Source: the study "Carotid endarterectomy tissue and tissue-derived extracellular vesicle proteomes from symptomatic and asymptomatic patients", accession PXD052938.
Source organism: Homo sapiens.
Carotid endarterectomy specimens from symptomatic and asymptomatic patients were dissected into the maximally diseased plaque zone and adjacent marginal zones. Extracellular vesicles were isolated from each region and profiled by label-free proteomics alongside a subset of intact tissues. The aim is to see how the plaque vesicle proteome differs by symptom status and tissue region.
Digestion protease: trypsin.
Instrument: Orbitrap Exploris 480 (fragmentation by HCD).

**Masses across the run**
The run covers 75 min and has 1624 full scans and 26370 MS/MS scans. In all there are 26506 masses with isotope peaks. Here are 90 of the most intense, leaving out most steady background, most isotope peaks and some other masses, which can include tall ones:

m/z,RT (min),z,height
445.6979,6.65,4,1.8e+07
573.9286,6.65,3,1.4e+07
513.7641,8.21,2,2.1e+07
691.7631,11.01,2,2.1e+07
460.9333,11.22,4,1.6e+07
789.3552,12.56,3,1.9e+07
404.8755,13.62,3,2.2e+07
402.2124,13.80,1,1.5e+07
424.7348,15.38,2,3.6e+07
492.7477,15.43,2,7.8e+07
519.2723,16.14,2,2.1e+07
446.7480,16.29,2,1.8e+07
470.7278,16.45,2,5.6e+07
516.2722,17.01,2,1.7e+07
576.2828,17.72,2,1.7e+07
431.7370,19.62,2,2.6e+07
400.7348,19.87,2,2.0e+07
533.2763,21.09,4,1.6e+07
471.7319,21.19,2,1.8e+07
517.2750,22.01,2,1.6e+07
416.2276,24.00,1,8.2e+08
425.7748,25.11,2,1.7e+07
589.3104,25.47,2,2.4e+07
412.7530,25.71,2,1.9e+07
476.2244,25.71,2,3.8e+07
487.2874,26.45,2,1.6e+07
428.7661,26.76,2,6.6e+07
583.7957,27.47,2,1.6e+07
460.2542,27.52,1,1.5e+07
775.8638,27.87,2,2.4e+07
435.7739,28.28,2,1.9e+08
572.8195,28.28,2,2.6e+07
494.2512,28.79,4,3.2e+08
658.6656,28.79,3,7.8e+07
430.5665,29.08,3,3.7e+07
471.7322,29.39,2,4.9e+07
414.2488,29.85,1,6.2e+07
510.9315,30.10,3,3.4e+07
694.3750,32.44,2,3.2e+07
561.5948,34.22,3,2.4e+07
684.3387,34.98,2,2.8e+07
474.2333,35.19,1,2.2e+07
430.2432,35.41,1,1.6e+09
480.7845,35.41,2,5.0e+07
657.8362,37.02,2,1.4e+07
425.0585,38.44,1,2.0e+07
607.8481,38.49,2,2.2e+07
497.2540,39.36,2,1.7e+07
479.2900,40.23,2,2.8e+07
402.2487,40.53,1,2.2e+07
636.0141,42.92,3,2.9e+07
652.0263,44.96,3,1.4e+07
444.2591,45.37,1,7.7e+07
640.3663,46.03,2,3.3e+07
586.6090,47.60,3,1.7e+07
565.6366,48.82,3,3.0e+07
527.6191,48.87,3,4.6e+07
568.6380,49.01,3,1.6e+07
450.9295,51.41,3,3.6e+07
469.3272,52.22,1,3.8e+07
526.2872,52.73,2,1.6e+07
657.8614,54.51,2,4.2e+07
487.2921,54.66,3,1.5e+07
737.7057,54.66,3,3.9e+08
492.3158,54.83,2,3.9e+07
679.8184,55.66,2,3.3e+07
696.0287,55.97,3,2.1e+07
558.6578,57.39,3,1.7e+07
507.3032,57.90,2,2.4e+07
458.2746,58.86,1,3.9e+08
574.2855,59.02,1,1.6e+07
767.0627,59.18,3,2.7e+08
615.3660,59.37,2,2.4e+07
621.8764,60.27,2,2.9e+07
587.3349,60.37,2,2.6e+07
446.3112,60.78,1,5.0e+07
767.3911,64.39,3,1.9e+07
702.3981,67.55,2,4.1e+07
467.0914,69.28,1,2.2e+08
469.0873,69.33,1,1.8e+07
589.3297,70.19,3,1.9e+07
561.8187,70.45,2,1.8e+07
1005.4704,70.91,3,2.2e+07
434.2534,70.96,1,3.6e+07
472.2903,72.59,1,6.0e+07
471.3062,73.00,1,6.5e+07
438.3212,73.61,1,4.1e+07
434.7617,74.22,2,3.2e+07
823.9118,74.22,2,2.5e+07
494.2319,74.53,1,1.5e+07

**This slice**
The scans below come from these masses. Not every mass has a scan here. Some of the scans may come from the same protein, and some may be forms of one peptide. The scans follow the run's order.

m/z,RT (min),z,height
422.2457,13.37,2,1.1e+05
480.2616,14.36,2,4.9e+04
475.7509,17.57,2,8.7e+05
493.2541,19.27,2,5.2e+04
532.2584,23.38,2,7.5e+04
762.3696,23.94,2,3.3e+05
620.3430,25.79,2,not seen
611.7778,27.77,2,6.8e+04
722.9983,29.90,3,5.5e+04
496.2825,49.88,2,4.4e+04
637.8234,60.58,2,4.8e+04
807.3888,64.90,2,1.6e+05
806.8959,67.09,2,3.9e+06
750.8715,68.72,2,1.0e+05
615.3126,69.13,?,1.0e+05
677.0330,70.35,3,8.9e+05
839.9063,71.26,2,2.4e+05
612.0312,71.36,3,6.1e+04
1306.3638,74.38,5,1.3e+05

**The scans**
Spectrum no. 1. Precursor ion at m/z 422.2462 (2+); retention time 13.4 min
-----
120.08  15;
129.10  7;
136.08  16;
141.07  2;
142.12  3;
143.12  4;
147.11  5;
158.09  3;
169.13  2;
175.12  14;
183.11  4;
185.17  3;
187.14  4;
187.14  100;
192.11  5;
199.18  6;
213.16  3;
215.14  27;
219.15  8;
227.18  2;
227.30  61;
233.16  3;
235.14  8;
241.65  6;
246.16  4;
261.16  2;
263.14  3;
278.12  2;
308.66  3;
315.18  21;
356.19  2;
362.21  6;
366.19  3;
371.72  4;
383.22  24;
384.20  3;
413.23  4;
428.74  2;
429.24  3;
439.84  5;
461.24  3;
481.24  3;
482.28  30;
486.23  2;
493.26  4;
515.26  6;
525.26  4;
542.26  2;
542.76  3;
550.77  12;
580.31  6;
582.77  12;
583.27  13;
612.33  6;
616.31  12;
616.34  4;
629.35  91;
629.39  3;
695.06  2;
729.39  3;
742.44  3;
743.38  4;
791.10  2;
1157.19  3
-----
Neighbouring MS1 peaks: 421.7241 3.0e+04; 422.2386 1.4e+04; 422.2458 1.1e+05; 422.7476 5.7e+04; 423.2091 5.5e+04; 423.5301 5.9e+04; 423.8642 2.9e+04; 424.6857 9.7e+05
Putative peptide: TLFVHAR - 0.99
Source protein: Cadherin-13 (CDH13, P55290)
Fragment ions: 120.08 immonium F, 158.09 y1-NH3+, 175.12 y1+, 187.14 a2+, 215.14 b2+, 233.16 LF-CO internal, 241.65 y4++, 246.16 y2+, 261.16 LF internal, 315.18 y5++, 362.21 b3+, 366.19 y3-NH3+, 371.72 y6++, 383.22 y3+, 384.20 FVH internal, 482.28 y4+, 612.33 y5-NH3+, 629.35 y5+, 742.44 y6+

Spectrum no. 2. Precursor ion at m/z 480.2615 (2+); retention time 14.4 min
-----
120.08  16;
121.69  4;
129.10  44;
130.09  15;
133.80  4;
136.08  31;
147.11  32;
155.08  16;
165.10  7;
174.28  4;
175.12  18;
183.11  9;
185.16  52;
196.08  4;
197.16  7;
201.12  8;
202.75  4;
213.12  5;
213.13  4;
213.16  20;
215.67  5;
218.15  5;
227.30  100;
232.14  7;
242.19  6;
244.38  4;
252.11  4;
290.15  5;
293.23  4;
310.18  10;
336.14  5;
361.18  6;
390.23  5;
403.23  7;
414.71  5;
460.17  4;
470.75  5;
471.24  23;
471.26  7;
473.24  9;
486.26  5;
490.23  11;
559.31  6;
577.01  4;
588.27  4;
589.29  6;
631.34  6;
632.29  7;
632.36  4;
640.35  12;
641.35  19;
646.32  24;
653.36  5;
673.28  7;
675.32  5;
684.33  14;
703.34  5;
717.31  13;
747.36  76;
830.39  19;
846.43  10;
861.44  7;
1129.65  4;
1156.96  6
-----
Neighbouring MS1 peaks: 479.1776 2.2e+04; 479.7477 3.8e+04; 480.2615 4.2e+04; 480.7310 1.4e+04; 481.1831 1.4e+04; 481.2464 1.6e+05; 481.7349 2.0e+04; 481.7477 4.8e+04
Putative peptide: LVTDGALDR - 0.98
Source protein: Protocadherin gamma-B2 (PCDHGB2, Q9Y5G2) (or a close relative)
Fragment ions: 175.12 y1+, 185.16 a2+, 213.16 b2+, 290.15 y2+, 403.23 y3+, 414.71 y8-H2O++, 471.26 parent-H2O++, 486.26 b5+, 646.32 y6+, 747.36 y7+, 846.43 y8+
Likely interfering peptide: KLEDYYK, 2+, precursor 479.75. Ions: 147.11 y1+, 242.19 b2+, 310.18 y2+, 473.24 y3+, 588.27 y4+, 717.31 y5+, 830.39 y6+

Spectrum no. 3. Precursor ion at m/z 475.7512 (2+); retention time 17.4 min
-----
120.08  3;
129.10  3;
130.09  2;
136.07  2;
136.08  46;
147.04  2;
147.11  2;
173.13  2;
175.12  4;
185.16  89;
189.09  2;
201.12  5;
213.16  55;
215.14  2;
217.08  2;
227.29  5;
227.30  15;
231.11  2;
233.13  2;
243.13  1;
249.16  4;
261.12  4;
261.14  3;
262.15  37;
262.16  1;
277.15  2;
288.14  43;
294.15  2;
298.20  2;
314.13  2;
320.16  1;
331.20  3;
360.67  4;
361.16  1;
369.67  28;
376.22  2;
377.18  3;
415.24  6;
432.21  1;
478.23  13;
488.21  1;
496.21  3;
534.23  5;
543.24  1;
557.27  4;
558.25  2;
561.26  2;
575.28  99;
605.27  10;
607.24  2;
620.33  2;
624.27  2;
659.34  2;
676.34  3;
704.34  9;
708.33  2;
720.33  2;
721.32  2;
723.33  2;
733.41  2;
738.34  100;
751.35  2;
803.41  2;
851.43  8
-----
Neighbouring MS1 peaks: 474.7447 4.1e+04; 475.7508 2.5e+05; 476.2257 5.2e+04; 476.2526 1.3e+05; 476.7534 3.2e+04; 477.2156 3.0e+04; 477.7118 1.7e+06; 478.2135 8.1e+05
Putative peptide: VIYPTDSR - 0.99
Source protein: Choline transporter-like protein 2 (SLC44A2, Q8IWA5)
Fragment ions: 136.08 immonium Y, 175.12 y1+, 185.16 a2+, 189.09 TD-CO internal, 213.16 b2+, 217.08 TD internal, 233.13 YP-CO internal, 249.16 IY-CO internal, 261.12 YP internal, 262.15 y2+, 277.15 IY internal, 288.14 y5++, 314.13 PTD internal, 360.67 y6-H2O++, 361.16 y6-NH3++, 369.67 y6++, 376.22 b3+, 377.18 y3+, 478.23 y4+, 557.27 y5-H2O+, 558.25 y5-NH3+, 575.28 y5+, 720.33 y6-H2O+, 721.32 y6-NH3+, 738.34 y6+, 851.43 y7+
Likely interfering peptide: RFDDAVVQSDM[Oxidation]K, 3+, precursor 476.23. Ions: 147.11 y1+, 294.15 y2+, 496.21 y4+, 534.23 b4+, 605.27 b5+, 624.27 y5+, 704.34 b6+, 723.33 y6+, 803.41 b7+

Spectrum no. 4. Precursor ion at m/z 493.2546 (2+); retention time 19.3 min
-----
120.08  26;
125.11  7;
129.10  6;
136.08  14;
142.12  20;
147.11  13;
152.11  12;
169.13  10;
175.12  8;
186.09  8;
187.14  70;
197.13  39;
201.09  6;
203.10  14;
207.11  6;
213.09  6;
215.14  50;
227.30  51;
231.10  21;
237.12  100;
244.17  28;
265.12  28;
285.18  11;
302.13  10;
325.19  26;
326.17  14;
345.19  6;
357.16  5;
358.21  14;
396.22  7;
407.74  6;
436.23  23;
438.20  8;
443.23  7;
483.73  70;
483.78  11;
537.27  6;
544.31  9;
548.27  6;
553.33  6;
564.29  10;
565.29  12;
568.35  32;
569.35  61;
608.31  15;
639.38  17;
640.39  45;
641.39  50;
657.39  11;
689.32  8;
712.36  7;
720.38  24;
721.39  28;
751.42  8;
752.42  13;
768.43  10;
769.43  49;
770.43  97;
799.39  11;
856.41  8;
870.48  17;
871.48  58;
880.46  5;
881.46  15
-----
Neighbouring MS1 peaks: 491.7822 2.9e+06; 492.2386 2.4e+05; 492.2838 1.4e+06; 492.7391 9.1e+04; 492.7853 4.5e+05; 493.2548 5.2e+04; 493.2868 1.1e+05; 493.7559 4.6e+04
Putative peptide: TYLAVGSM[Oxidation]K - 0.99
Source protein: Integrin alpha-4 (ITGA4, P13612)
Fragment ions: 129.10 y1-H2O+, 136.08 immonium Y, 147.11 y1+, 237.12 a2+, 265.12 b2+, 438.20 y4+, 537.27 y5+, 544.31 y6-CH4SO+, 608.31 y6+, 657.39 y7-CH4SO+, 721.39 y7+

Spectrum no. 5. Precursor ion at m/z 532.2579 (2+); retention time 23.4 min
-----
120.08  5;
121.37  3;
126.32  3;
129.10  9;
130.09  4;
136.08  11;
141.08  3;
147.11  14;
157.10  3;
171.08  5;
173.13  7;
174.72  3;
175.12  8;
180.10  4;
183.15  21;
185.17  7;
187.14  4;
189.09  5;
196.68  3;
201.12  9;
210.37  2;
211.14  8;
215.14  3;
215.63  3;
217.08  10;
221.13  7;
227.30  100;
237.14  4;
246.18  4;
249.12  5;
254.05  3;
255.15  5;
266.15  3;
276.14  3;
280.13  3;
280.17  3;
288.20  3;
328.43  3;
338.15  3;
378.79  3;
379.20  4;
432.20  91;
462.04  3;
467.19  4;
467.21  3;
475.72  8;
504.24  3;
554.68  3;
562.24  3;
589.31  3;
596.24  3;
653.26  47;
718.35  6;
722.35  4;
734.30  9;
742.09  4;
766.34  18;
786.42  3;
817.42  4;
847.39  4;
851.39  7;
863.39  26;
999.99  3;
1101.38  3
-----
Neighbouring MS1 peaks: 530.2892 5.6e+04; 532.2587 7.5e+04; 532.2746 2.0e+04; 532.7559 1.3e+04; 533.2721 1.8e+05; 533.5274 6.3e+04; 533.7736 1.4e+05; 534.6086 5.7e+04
Putative peptide: LSPLGEEM[Dioxidation]R - 0.90
Source protein: Apolipoprotein A-I (APOA1, P02647)
Fragment ions: 173.13 a2+, 175.12 y1+, 201.12 b2+, 280.17 b3-H2O+, 338.15 y2+, 432.20 y7++, 467.19 y3+, 475.72 y8++, 596.24 y4+, 653.26 y5+, 766.34 y6+, 863.39 y7+

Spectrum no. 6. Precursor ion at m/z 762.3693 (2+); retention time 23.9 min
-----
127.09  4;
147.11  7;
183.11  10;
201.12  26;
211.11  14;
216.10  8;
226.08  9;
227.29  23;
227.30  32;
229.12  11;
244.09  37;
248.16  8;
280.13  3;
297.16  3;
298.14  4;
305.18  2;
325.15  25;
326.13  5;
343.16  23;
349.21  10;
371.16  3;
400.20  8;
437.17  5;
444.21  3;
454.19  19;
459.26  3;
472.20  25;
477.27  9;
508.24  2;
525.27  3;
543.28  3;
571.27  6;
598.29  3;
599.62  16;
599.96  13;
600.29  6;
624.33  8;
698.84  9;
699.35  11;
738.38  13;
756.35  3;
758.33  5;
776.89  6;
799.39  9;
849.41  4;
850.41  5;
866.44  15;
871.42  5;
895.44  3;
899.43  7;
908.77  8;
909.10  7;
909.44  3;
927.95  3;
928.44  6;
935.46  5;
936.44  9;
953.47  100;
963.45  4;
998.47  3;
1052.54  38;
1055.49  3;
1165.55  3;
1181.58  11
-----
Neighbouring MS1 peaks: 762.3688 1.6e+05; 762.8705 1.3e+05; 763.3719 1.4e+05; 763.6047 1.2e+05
Putative peptide: EVNEVSQNFQTTK - 0.99
Source protein: Protein Niban 1 (NIBAN1, Q9BZQ8)
Fragment ions: 147.11 y1+, 201.12 a2+, 211.11 b2-H2O+, 216.10 SQ internal, 226.08 NE-H2O internal, 229.12 b2+, 244.09 NE internal, 248.16 y2+, 325.15 b3-H2O+, 326.13 b3-NH3+, 343.16 b3+, 349.21 y3+, 444.21 a4+, 454.19 b4-H2O+, 459.26 y4-H2O+, 472.20 b4+, 477.27 y4+, 543.28 a5+, 571.27 b5+, 624.33 y5+, 738.38 y6+, 849.41 y7-NH3+, 866.44 y7+, 935.46 y8-H2O+, 936.44 y8-NH3+, 953.47 y8+, 1052.54 y9+, 1181.58 y10+

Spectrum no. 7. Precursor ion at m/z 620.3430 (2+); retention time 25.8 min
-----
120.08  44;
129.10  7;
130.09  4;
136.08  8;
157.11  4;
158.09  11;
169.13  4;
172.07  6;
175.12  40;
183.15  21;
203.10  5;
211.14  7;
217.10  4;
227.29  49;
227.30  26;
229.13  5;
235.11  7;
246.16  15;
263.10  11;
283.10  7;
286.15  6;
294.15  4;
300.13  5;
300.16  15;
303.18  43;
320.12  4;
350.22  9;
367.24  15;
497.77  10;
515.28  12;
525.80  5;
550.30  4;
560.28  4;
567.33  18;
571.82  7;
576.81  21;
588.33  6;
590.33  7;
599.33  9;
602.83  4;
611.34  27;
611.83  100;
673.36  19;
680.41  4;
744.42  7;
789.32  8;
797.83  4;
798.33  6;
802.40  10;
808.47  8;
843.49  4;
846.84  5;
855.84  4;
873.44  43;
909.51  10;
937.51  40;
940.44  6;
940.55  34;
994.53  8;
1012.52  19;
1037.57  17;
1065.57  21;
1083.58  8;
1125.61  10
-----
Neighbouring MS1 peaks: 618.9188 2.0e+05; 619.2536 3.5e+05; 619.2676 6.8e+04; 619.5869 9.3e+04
Putative peptide: PLRAELQEGAR - 0.99
Source protein: Apolipoprotein A-I (APOA1, P02647)
Fragment ions: 157.11 y1-H2O+, 158.09 y1-NH3+, 175.12 y1+, 183.15 a2+, 211.14 b2+, 229.13 y2-NH3+, 246.16 y2+, 286.15 y3-NH3+, 303.18 y3+, 350.22 b3-NH3+, 367.24 b3+, 497.77 b9++, 515.28 y9++, 550.30 b5-NH3+, 560.28 y5+, 567.33 b5+, 571.82 y10++, 611.34 parent-H2O++, 611.83 parent-NH3++, 673.36 y6+, 680.41 b6+, 802.40 y7+, 808.47 b7+, 873.44 y8+, 909.51 a8+, 937.51 b8+, 994.53 b9+, 1012.52 y9-NH3+, 1037.57 a10+, 1065.57 b10+, 1125.61 y10-NH3+

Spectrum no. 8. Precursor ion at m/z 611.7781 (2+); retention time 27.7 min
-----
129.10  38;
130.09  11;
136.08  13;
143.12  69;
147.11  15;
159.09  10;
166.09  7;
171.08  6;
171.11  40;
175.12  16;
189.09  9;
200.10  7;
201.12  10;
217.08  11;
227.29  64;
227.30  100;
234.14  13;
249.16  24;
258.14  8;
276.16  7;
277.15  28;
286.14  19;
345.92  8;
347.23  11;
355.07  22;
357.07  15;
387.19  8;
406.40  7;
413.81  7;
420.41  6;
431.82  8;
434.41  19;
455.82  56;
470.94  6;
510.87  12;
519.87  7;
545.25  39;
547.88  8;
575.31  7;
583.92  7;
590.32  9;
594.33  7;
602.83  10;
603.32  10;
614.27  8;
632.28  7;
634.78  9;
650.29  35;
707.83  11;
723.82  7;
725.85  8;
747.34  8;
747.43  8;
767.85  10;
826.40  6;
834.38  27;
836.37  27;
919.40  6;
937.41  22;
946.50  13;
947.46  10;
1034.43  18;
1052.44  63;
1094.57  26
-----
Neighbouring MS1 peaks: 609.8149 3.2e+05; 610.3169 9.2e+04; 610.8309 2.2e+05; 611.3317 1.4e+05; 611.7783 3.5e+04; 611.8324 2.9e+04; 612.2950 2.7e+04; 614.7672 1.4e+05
Putative peptide: AVDTWSW[Oxidation]GER - 0.70
Source protein: Galectin-3-binding protein (LGALS3BP, Q08380), if the peptide is right
Fragment ions: 143.12 a2+, 159.09 immonium W, 171.11 b2+, 175.12 y1+, 258.14 a3+, 286.14 b3+, 387.19 b4+, 545.25 y4-H2O+, 632.28 y5-H2O+, 650.29 y5+, 836.37 y6+, 919.40 b8+, 937.41 y7+, 1034.43 y8-H2O+, 1052.44 y8+

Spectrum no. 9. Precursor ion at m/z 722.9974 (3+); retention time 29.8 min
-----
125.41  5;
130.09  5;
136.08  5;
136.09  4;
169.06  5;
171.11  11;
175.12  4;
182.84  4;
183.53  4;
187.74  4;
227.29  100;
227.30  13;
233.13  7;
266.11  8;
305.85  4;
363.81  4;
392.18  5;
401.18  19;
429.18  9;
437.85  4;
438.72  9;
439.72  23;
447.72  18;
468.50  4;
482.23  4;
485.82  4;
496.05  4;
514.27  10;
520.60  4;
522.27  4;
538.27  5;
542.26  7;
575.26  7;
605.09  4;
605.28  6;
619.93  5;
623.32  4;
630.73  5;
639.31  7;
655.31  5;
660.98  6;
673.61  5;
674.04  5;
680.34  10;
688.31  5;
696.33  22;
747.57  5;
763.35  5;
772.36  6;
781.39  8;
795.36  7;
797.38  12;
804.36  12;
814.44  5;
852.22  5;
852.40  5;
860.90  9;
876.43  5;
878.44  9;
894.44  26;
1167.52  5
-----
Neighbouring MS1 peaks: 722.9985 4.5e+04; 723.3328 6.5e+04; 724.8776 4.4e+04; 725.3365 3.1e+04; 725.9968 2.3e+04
Putative peptide: EGPYIGHVM[Oxidation]EGSPTGTTVM[Dioxidation]R - 0.35
Source protein: Cadherin-13 (CDH13, P55290), if the peptide is right
Fragment ions: 136.08 immonium Y, 169.06 b2-H2O+, 175.12 y1+, 266.11 b3-H2O+, 429.18 b4-H2O+, 438.72 y8-H2O++, 447.72 y8++, 482.23 y9-H2O++, 538.27 y4+, 542.26 b5-H2O+, 575.26 y11-H2O++, 639.31 y5+, 660.98 y18+++, 696.33 y6+, 772.36 y15-CH4SO++, 795.36 y15-H2O++, 797.38 y7+, 804.36 y15++, 860.90 y16++, 876.43 y8-H2O+, 894.44 y8+, 1167.52 y11+

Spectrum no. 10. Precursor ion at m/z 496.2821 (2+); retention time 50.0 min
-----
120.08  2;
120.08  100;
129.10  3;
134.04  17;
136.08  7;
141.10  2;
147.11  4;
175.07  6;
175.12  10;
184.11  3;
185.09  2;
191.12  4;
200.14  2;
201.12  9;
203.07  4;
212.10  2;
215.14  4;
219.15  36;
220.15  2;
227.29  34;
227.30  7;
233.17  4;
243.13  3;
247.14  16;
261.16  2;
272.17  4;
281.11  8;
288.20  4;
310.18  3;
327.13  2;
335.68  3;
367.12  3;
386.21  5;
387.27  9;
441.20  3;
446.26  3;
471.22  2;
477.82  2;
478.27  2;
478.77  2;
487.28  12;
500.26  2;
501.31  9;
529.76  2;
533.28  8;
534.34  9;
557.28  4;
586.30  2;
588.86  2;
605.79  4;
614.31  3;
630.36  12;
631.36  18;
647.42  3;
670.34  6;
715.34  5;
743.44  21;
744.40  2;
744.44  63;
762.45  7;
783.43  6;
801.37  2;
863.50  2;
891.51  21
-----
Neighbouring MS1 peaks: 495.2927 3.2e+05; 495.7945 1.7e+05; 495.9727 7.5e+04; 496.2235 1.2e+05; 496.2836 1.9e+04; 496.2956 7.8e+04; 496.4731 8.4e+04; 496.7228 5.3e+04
Putative peptide: QTDLFVLR - 0.99
Source protein: T-cell immunomodulatory protein (ITFG1, Q8TB96)
Fragment ions: 120.08 immonium F, 175.12 y1+, 212.10 b2-H2O+, 288.20 y2+, 327.13 b3-H2O+, 387.27 y3+, 441.20 b4-NH3+, 487.28 parent-H2O++, 534.34 y4+, 647.42 y5+, 744.44 y6-H2O+, 762.45 y6+, 863.50 y7+

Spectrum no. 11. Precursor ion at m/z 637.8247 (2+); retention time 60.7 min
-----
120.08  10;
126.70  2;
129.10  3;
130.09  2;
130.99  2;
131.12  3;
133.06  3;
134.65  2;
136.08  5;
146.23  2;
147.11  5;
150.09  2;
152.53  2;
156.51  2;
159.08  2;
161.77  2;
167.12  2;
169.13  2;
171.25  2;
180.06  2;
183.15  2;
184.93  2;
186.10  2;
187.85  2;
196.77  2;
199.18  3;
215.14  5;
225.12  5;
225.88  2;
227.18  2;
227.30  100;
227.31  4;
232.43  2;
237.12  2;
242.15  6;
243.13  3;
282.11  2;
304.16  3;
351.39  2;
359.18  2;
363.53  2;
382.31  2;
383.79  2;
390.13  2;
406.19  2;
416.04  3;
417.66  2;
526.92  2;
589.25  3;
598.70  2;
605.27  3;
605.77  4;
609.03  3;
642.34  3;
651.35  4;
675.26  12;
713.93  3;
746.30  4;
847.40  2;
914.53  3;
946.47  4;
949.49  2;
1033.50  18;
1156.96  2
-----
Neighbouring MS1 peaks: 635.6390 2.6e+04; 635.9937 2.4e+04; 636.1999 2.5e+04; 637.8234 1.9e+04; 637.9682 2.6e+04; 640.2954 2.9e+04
Putative peptide: IQSVFFFSGDK - 0.99
Source protein: Vitronectin (VTN, P04004)
Fragment ions: 120.08 immonium F, 129.10 y1-H2O+, 130.09 y1-NH3+, 147.11 y1+, 225.12 b2-NH3+, 242.15 b2+, 406.19 y4+, 847.40 y7+, 946.47 y8+, 1033.50 y9+

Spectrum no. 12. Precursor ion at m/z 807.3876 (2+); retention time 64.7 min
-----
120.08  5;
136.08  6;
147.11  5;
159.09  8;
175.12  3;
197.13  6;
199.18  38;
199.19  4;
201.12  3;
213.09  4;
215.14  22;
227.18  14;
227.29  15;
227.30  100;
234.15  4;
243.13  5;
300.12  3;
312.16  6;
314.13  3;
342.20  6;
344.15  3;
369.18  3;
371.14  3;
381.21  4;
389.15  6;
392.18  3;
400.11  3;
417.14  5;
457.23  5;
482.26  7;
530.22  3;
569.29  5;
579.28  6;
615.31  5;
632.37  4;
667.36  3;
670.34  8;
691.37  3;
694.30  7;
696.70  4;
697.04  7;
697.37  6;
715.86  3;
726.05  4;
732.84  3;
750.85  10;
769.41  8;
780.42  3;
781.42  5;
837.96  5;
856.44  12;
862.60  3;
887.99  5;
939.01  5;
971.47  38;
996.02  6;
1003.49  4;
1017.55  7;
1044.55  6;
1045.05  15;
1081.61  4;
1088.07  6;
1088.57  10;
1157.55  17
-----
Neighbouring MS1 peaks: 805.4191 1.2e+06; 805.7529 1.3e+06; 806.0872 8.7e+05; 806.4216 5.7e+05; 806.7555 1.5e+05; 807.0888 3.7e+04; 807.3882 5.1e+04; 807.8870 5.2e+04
Putative peptide: LLDN[Deamidated]WDSVTSTFSK - 0.99
Source protein: Apolipoprotein A-I (APOA1, P02647)
Fragment ions: 120.08 immonium F, 147.11 y1+, 159.09 immonium W, 199.18 a2+, 227.18 b2+, 234.15 y2+, 342.20 b3+, 344.15 LDN[Deamidated] internal, 371.14 WDS-H2O internal, 381.21 y3+, 389.15 WDS internal, 417.14 DN[Deamidated]W internal, 457.23 b4+, 482.26 y4+, 530.22 LDN[Deamidated]W internal, 569.29 y5+, 579.28 y10++, 670.34 y6+, 694.30 y12++, 750.85 y13++, 769.41 y7+, 856.44 y8+, 971.47 y9+, 1157.55 y10+

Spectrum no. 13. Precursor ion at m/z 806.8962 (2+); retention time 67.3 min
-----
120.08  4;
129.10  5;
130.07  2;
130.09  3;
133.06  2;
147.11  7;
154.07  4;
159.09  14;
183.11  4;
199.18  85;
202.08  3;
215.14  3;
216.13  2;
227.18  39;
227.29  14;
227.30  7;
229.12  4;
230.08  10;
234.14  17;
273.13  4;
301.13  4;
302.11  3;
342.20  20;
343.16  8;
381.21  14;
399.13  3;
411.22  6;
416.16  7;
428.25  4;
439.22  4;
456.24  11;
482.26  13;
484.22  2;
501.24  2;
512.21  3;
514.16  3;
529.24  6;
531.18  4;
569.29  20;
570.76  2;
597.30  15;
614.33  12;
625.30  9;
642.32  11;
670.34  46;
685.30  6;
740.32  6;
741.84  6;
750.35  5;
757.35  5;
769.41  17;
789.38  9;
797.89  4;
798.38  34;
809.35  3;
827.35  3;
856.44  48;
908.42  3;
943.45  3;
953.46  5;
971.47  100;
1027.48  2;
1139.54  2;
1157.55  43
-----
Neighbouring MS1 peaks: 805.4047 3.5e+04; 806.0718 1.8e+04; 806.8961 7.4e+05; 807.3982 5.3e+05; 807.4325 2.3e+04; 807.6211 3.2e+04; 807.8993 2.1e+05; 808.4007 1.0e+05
Relative to scan 12, this peptide measures about 0.98 Da lighter. The peaks in common include scan 12's y3+, y4+, y5+, y6+, y7+, y8+, y9+ and y10+. Shifted by that mass, divided by the ion's charge: that scan's b4+ to 456.24, y13++ to 750.35.
Putative peptide: LLDNWDSVTSTFSK - 0.99
Source protein: Apolipoprotein A-I (APOA1, P02647)
Fragment ions: 120.08 immonium F, 129.10 y1-H2O+, 130.09 y1-NH3+, 147.11 y1+, 159.09 immonium W, 199.18 a2+, 202.08 DN-CO internal, 216.13 y2-H2O+, 227.18 b2+, 229.12 LD internal, 230.08 DN internal, 234.14 y2+, 273.13 NW-CO internal, 301.13 NW internal, 302.11 WD internal, 342.20 b3+, 343.16 LDN internal, 381.21 y3+, 416.16 DNW internal, 428.25 a4+, 439.22 b4-NH3+, 456.24 b4+, 482.26 y4+, 529.24 LDNW internal, 531.18 DNWD internal, 569.29 y5+, 570.76 y10-NH3++, 614.33 a5+, 625.30 b5-NH3+, 642.32 b5+, 670.34 y6+, 685.30 y12-NH3++, 740.32 b6-NH3+, 741.84 y13-NH3++, 750.35 y13++, 757.35 b6+, 769.41 y7+, 797.89 parent-H2O++, 798.38 parent-NH3++, 827.35 b7-NH3+, 856.44 y8+, 943.45 b8+, 953.46 y9-H2O+, 971.47 y9+, 1027.48 b9-NH3+, 1139.54 y10-H2O+, 1157.55 y10+

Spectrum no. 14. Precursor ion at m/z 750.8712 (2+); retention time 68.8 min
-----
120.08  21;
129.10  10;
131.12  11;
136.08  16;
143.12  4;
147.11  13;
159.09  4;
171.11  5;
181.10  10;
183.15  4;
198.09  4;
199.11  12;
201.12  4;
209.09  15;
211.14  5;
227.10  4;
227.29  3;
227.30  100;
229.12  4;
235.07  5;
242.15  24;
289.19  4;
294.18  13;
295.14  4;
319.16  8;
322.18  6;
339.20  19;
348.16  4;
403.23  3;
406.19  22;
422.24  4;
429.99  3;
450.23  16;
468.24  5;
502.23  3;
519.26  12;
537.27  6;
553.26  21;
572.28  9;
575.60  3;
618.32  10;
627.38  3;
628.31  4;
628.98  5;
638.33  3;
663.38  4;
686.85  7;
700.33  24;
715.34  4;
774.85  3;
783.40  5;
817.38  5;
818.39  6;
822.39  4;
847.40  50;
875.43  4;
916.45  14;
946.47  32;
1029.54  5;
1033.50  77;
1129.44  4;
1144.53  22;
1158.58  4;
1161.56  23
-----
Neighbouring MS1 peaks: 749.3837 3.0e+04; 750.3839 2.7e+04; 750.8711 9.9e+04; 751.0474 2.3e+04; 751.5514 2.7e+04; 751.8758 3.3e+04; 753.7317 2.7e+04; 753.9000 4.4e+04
Relative to scan 11, the neutral mass is about 226.09 Da heavier. The peaks in common include that scan's y1+, y4+, y7+, y8+ and y9+. Moved by the same mass: scan 11's b2+ to 468.24 (b4+ here).
Putative peptide: EPIQSVFFFSGDK - 0.99
Source protein: Vitronectin (VTN, P04004)
Fragment ions: 120.08 immonium F, 129.10 y1-H2O+, 147.11 y1+, 183.15 PI-CO internal, 199.11 a2+, 209.09 b2-H2O+, 211.14 PI internal, 227.10 b2+, 242.15 IQ internal, 295.14 FF internal, 319.16 y3+, 322.18 b3-H2O+, 339.20 PIQ internal, 406.19 y4+, 450.23 b4-H2O+, 468.24 b4+, 537.27 b5-H2O+, 553.26 y5+, 572.28 y10-H2O++, 700.33 y6+, 783.40 b7-H2O+, 847.40 y7+, 946.47 y8+, 1033.50 y9+, 1144.53 y10-NH3+, 1161.56 y10+

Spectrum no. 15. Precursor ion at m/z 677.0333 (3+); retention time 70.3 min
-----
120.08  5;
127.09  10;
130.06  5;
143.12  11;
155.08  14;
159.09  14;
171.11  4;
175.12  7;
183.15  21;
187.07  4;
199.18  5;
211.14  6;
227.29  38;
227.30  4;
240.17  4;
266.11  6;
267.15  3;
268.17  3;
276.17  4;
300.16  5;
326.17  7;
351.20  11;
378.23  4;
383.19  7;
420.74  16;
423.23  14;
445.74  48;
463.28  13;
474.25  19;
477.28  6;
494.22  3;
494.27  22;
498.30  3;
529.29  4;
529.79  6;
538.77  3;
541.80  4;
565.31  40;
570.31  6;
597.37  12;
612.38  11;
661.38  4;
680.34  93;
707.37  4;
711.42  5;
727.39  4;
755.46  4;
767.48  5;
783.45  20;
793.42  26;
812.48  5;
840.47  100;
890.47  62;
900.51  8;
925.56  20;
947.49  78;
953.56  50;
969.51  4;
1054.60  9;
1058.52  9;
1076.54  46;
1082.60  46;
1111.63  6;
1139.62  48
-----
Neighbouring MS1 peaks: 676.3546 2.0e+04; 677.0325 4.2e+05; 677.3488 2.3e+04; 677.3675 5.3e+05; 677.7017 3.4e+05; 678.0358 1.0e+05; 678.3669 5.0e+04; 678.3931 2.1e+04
Putative peptide: LIRDVWGIEGPIDAAFTR - 0.99
Source protein: Vitronectin (VTN, P04004)
Fragment ions: 120.08 immonium F, 127.09 GP-CO internal, 143.12 GI-CO internal, 155.08 GP internal, 159.09 immonium W, 171.11 GI internal, 175.12 y1+, 183.15 PI-CO internal, 187.07 EG internal, 199.18 a2+, 211.14 PI internal, 268.17 GPI internal, 276.17 y2+, 300.16 GIE internal, 326.17 PID internal, 383.19 GPID internal, 420.74 b7++, 423.23 y3+, 445.74 y8++, 474.25 y9++, 477.28 b8++, 494.27 y4+, 498.30 b4+, 538.77 y10++, 541.80 b9++, 565.31 y5+, 570.31 b10++, 597.37 b5+, 680.34 y6+, 755.46 a6+, 783.45 b6+, 793.42 y7+, 812.48 a7+, 840.47 b7+, 890.47 y8+, 925.56 a8+, 947.49 y9+, 953.56 b8+, 1054.60 a9+, 1058.52 y10-H2O+, 1076.54 y10+, 1082.60 b9+, 1111.63 a10+, 1139.62 b10+

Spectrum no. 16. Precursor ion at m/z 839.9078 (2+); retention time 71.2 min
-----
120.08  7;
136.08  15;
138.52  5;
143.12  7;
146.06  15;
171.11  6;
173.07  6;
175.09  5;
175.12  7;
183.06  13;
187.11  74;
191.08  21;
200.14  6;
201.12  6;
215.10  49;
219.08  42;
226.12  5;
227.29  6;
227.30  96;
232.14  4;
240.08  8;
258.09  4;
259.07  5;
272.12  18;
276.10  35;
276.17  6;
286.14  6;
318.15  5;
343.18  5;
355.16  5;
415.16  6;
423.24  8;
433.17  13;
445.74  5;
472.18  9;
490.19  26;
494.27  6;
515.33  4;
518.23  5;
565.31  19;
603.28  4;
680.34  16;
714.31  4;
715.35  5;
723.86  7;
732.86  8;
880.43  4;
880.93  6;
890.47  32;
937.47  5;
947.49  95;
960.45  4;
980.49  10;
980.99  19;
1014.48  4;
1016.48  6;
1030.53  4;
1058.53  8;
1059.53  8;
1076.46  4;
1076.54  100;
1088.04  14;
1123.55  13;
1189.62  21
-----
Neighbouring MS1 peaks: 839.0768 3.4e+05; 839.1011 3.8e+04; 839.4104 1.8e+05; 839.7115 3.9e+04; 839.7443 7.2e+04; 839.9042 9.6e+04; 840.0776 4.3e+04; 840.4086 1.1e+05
Against scan 15, the neutral mass is about 350.28 Da lighter. The peaks in common include scan 15's y3+, y4+, y5+, y6+, y8+, y8++, y9+ and y10+. Moved by the same mass: that scan's b6+ to 433.17 (b3+ here), b7+ to 490.19 (b4+ here), b8+ to 603.28 (b5+ here).
Putative peptide: DVW[Dioxidation]GIEGPIDAAFTR - 0.90
Source protein: Vitronectin (VTN, P04004)
Fragment ions: 120.08 immonium F, 143.12 GI-CO internal, 171.11 GI internal, 175.12 y1+, 187.11 a2+, 215.10 b2+, 276.10 W[Dioxidation]G internal, 276.17 y2+, 318.15 VW[Dioxidation] internal, 415.16 b3-H2O+, 423.24 y3+, 433.17 b3+, 445.74 y8++, 472.18 b4-H2O+, 490.19 b4+, 494.27 y4+, 518.23 W[Dioxidation]GIE internal, 565.31 y5+, 603.28 b5+, 680.34 y6+, 714.31 b6-H2O+, 723.86 y13-H2O++, 732.86 y13++, 890.47 y8+, 947.49 y9+, 1058.53 y10-H2O+, 1059.53 y10-H2O+ M+1, 1076.54 y10+, 1189.62 y11+

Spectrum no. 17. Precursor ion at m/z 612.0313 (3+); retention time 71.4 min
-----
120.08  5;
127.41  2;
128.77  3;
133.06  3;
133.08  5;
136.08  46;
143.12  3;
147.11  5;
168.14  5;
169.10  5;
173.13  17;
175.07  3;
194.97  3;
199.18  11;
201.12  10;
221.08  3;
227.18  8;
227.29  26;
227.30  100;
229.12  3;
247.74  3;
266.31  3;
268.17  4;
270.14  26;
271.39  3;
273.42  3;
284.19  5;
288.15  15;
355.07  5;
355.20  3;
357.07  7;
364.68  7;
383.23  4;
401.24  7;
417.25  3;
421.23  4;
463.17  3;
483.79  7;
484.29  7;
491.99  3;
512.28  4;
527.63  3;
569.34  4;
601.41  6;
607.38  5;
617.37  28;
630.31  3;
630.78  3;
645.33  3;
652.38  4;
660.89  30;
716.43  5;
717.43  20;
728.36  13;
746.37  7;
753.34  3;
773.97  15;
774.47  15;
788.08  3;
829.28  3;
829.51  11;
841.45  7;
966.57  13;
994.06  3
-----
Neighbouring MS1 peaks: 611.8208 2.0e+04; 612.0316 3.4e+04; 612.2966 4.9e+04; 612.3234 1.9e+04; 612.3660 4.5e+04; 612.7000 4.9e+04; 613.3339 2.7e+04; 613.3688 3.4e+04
Putative peptide: SSIILSPAVHLDLLSLR - 0.99
Source protein: Macrosialin (CD68, P34810)
Fragment ions: 175.07 b2+, 268.17 PAV internal, 270.14 b3-H2O+, 288.15 b3+, 355.20 SPAV internal, 383.23 b4-H2O+, 401.24 b4+, 483.79 y8++, 484.29 y8++ M+1, 601.41 y5+, 617.37 y11++, 660.89 y12++, 716.43 y6+, 717.43 y13++, 773.97 y14++, 774.47 y14++ M+1, 829.51 y7+, 966.57 y8+

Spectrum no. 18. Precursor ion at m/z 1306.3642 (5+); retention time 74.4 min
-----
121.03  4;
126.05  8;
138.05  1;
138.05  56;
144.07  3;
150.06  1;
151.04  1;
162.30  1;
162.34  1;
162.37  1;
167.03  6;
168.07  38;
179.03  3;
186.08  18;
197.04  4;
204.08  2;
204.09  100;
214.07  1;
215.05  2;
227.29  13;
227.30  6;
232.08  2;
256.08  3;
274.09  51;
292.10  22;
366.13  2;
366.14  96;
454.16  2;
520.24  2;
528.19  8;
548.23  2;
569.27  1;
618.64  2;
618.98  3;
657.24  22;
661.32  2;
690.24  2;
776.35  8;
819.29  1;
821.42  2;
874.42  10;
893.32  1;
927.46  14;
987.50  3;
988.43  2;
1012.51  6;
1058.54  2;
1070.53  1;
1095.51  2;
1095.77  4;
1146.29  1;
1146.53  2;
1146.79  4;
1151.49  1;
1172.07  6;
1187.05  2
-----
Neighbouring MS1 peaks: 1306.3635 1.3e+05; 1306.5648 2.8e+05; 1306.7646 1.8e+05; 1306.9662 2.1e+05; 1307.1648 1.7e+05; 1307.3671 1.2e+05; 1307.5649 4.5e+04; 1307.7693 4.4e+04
Putative peptide: FEDGVLDPDYPRNISDGFDGIPDNVDAALALPAHSYSGR, glycosylated (about 2352 Da of glycan, composition uncertain) - 0.90
Source protein: Vitronectin (VTN, P04004)
Fragment ions: 138.05 HexNAc fragment, 144.07 HexNAc fragment, 168.07 HexNAc-2H2O, 186.08 HexNAc-H2O, 204.09 HexNAc, 274.09 NeuAc-H2O, 292.10 NeuAc, 366.14 HexHexNAc, 520.24 a5+, 528.19 Hex2HexNAc, 548.23 b5+, 569.27 y5+, 618.64 y18+++, 618.98 y18+++ M+1, 657.24 HexHexNAcNeuAc, 661.32 b6+, 776.35 b7+, 821.42 y16++, 874.42 y8+, 927.46 y18++, 987.50 y9+, 988.43 b9+, 1012.51 y20++, 1058.54 y10+, 1095.51 Y1++++, 1095.77 Y1++++ M+1, 1146.29 Y2++++, 1146.53 Y2++++ M+1, 1146.79 Y2++++ M+2, 1151.49 b10+, 1172.07 y23++

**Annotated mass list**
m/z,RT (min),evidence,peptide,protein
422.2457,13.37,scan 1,TLFVHAR,CDH13
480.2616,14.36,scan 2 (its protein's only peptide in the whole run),LVTDGALDR,PCDHGB2 (or a close relative) (rests on one peptide)
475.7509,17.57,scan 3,VIYPTDSR,SLC44A2
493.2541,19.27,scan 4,TYLAVGSM[Oxidation]K,ITGA4
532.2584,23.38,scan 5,LSPLGEEM[Dioxidation]R,APOA1
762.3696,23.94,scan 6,EVNEVSQNFQTTK,NIBAN1
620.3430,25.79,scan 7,PLRAELQEGAR,APOA1
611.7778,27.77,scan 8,AVDTWSW[Oxidation]GER (uncertain),"LGALS3BP, if the peptide is right"
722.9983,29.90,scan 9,EGPYIGHVM[Oxidation]EGSPTGTTVM[Dioxidation]R (only a guess),"CDH13, if the peptide is right"
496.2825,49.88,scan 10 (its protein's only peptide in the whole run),QTDLFVLR,ITFG1 (rests on one peptide)
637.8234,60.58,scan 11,IQSVFFFSGDK,VTN
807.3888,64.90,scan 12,LLDN[Deamidated]WDSVTSTFSK,APOA1
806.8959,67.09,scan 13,LLDNWDSVTSTFSK,APOA1
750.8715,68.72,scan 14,EPIQSVFFFSGDK,VTN
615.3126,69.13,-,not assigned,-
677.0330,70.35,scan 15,LIRDVWGIEGPIDAAFTR,VTN
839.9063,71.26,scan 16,DVW[Dioxidation]GIEGPIDAAFTR,VTN
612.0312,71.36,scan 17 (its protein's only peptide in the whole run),SSIILSPAVHLDLLSLR,CD68 (rests on one peptide)
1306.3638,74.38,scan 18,FEDGVLDPDYPRNISDGFDGIPDNVDAALALPAHSYSGR plus an N-glycan near 2352 Da; its composition is open,VTN

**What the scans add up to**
- Scans 5, 7, 12 and 13: 3 peptides of Apolipoprotein A-I (APOA1, P02647). These scans cover residues 70-83, 145-155 and 165-173 of its 267 residues.
- Scans 11, 14, 15, 16 and 18: 5 peptides of Vitronectin (VTN, P04004). These scans cover residues 195-212, 230-268 and 431-443 of its 478 residues.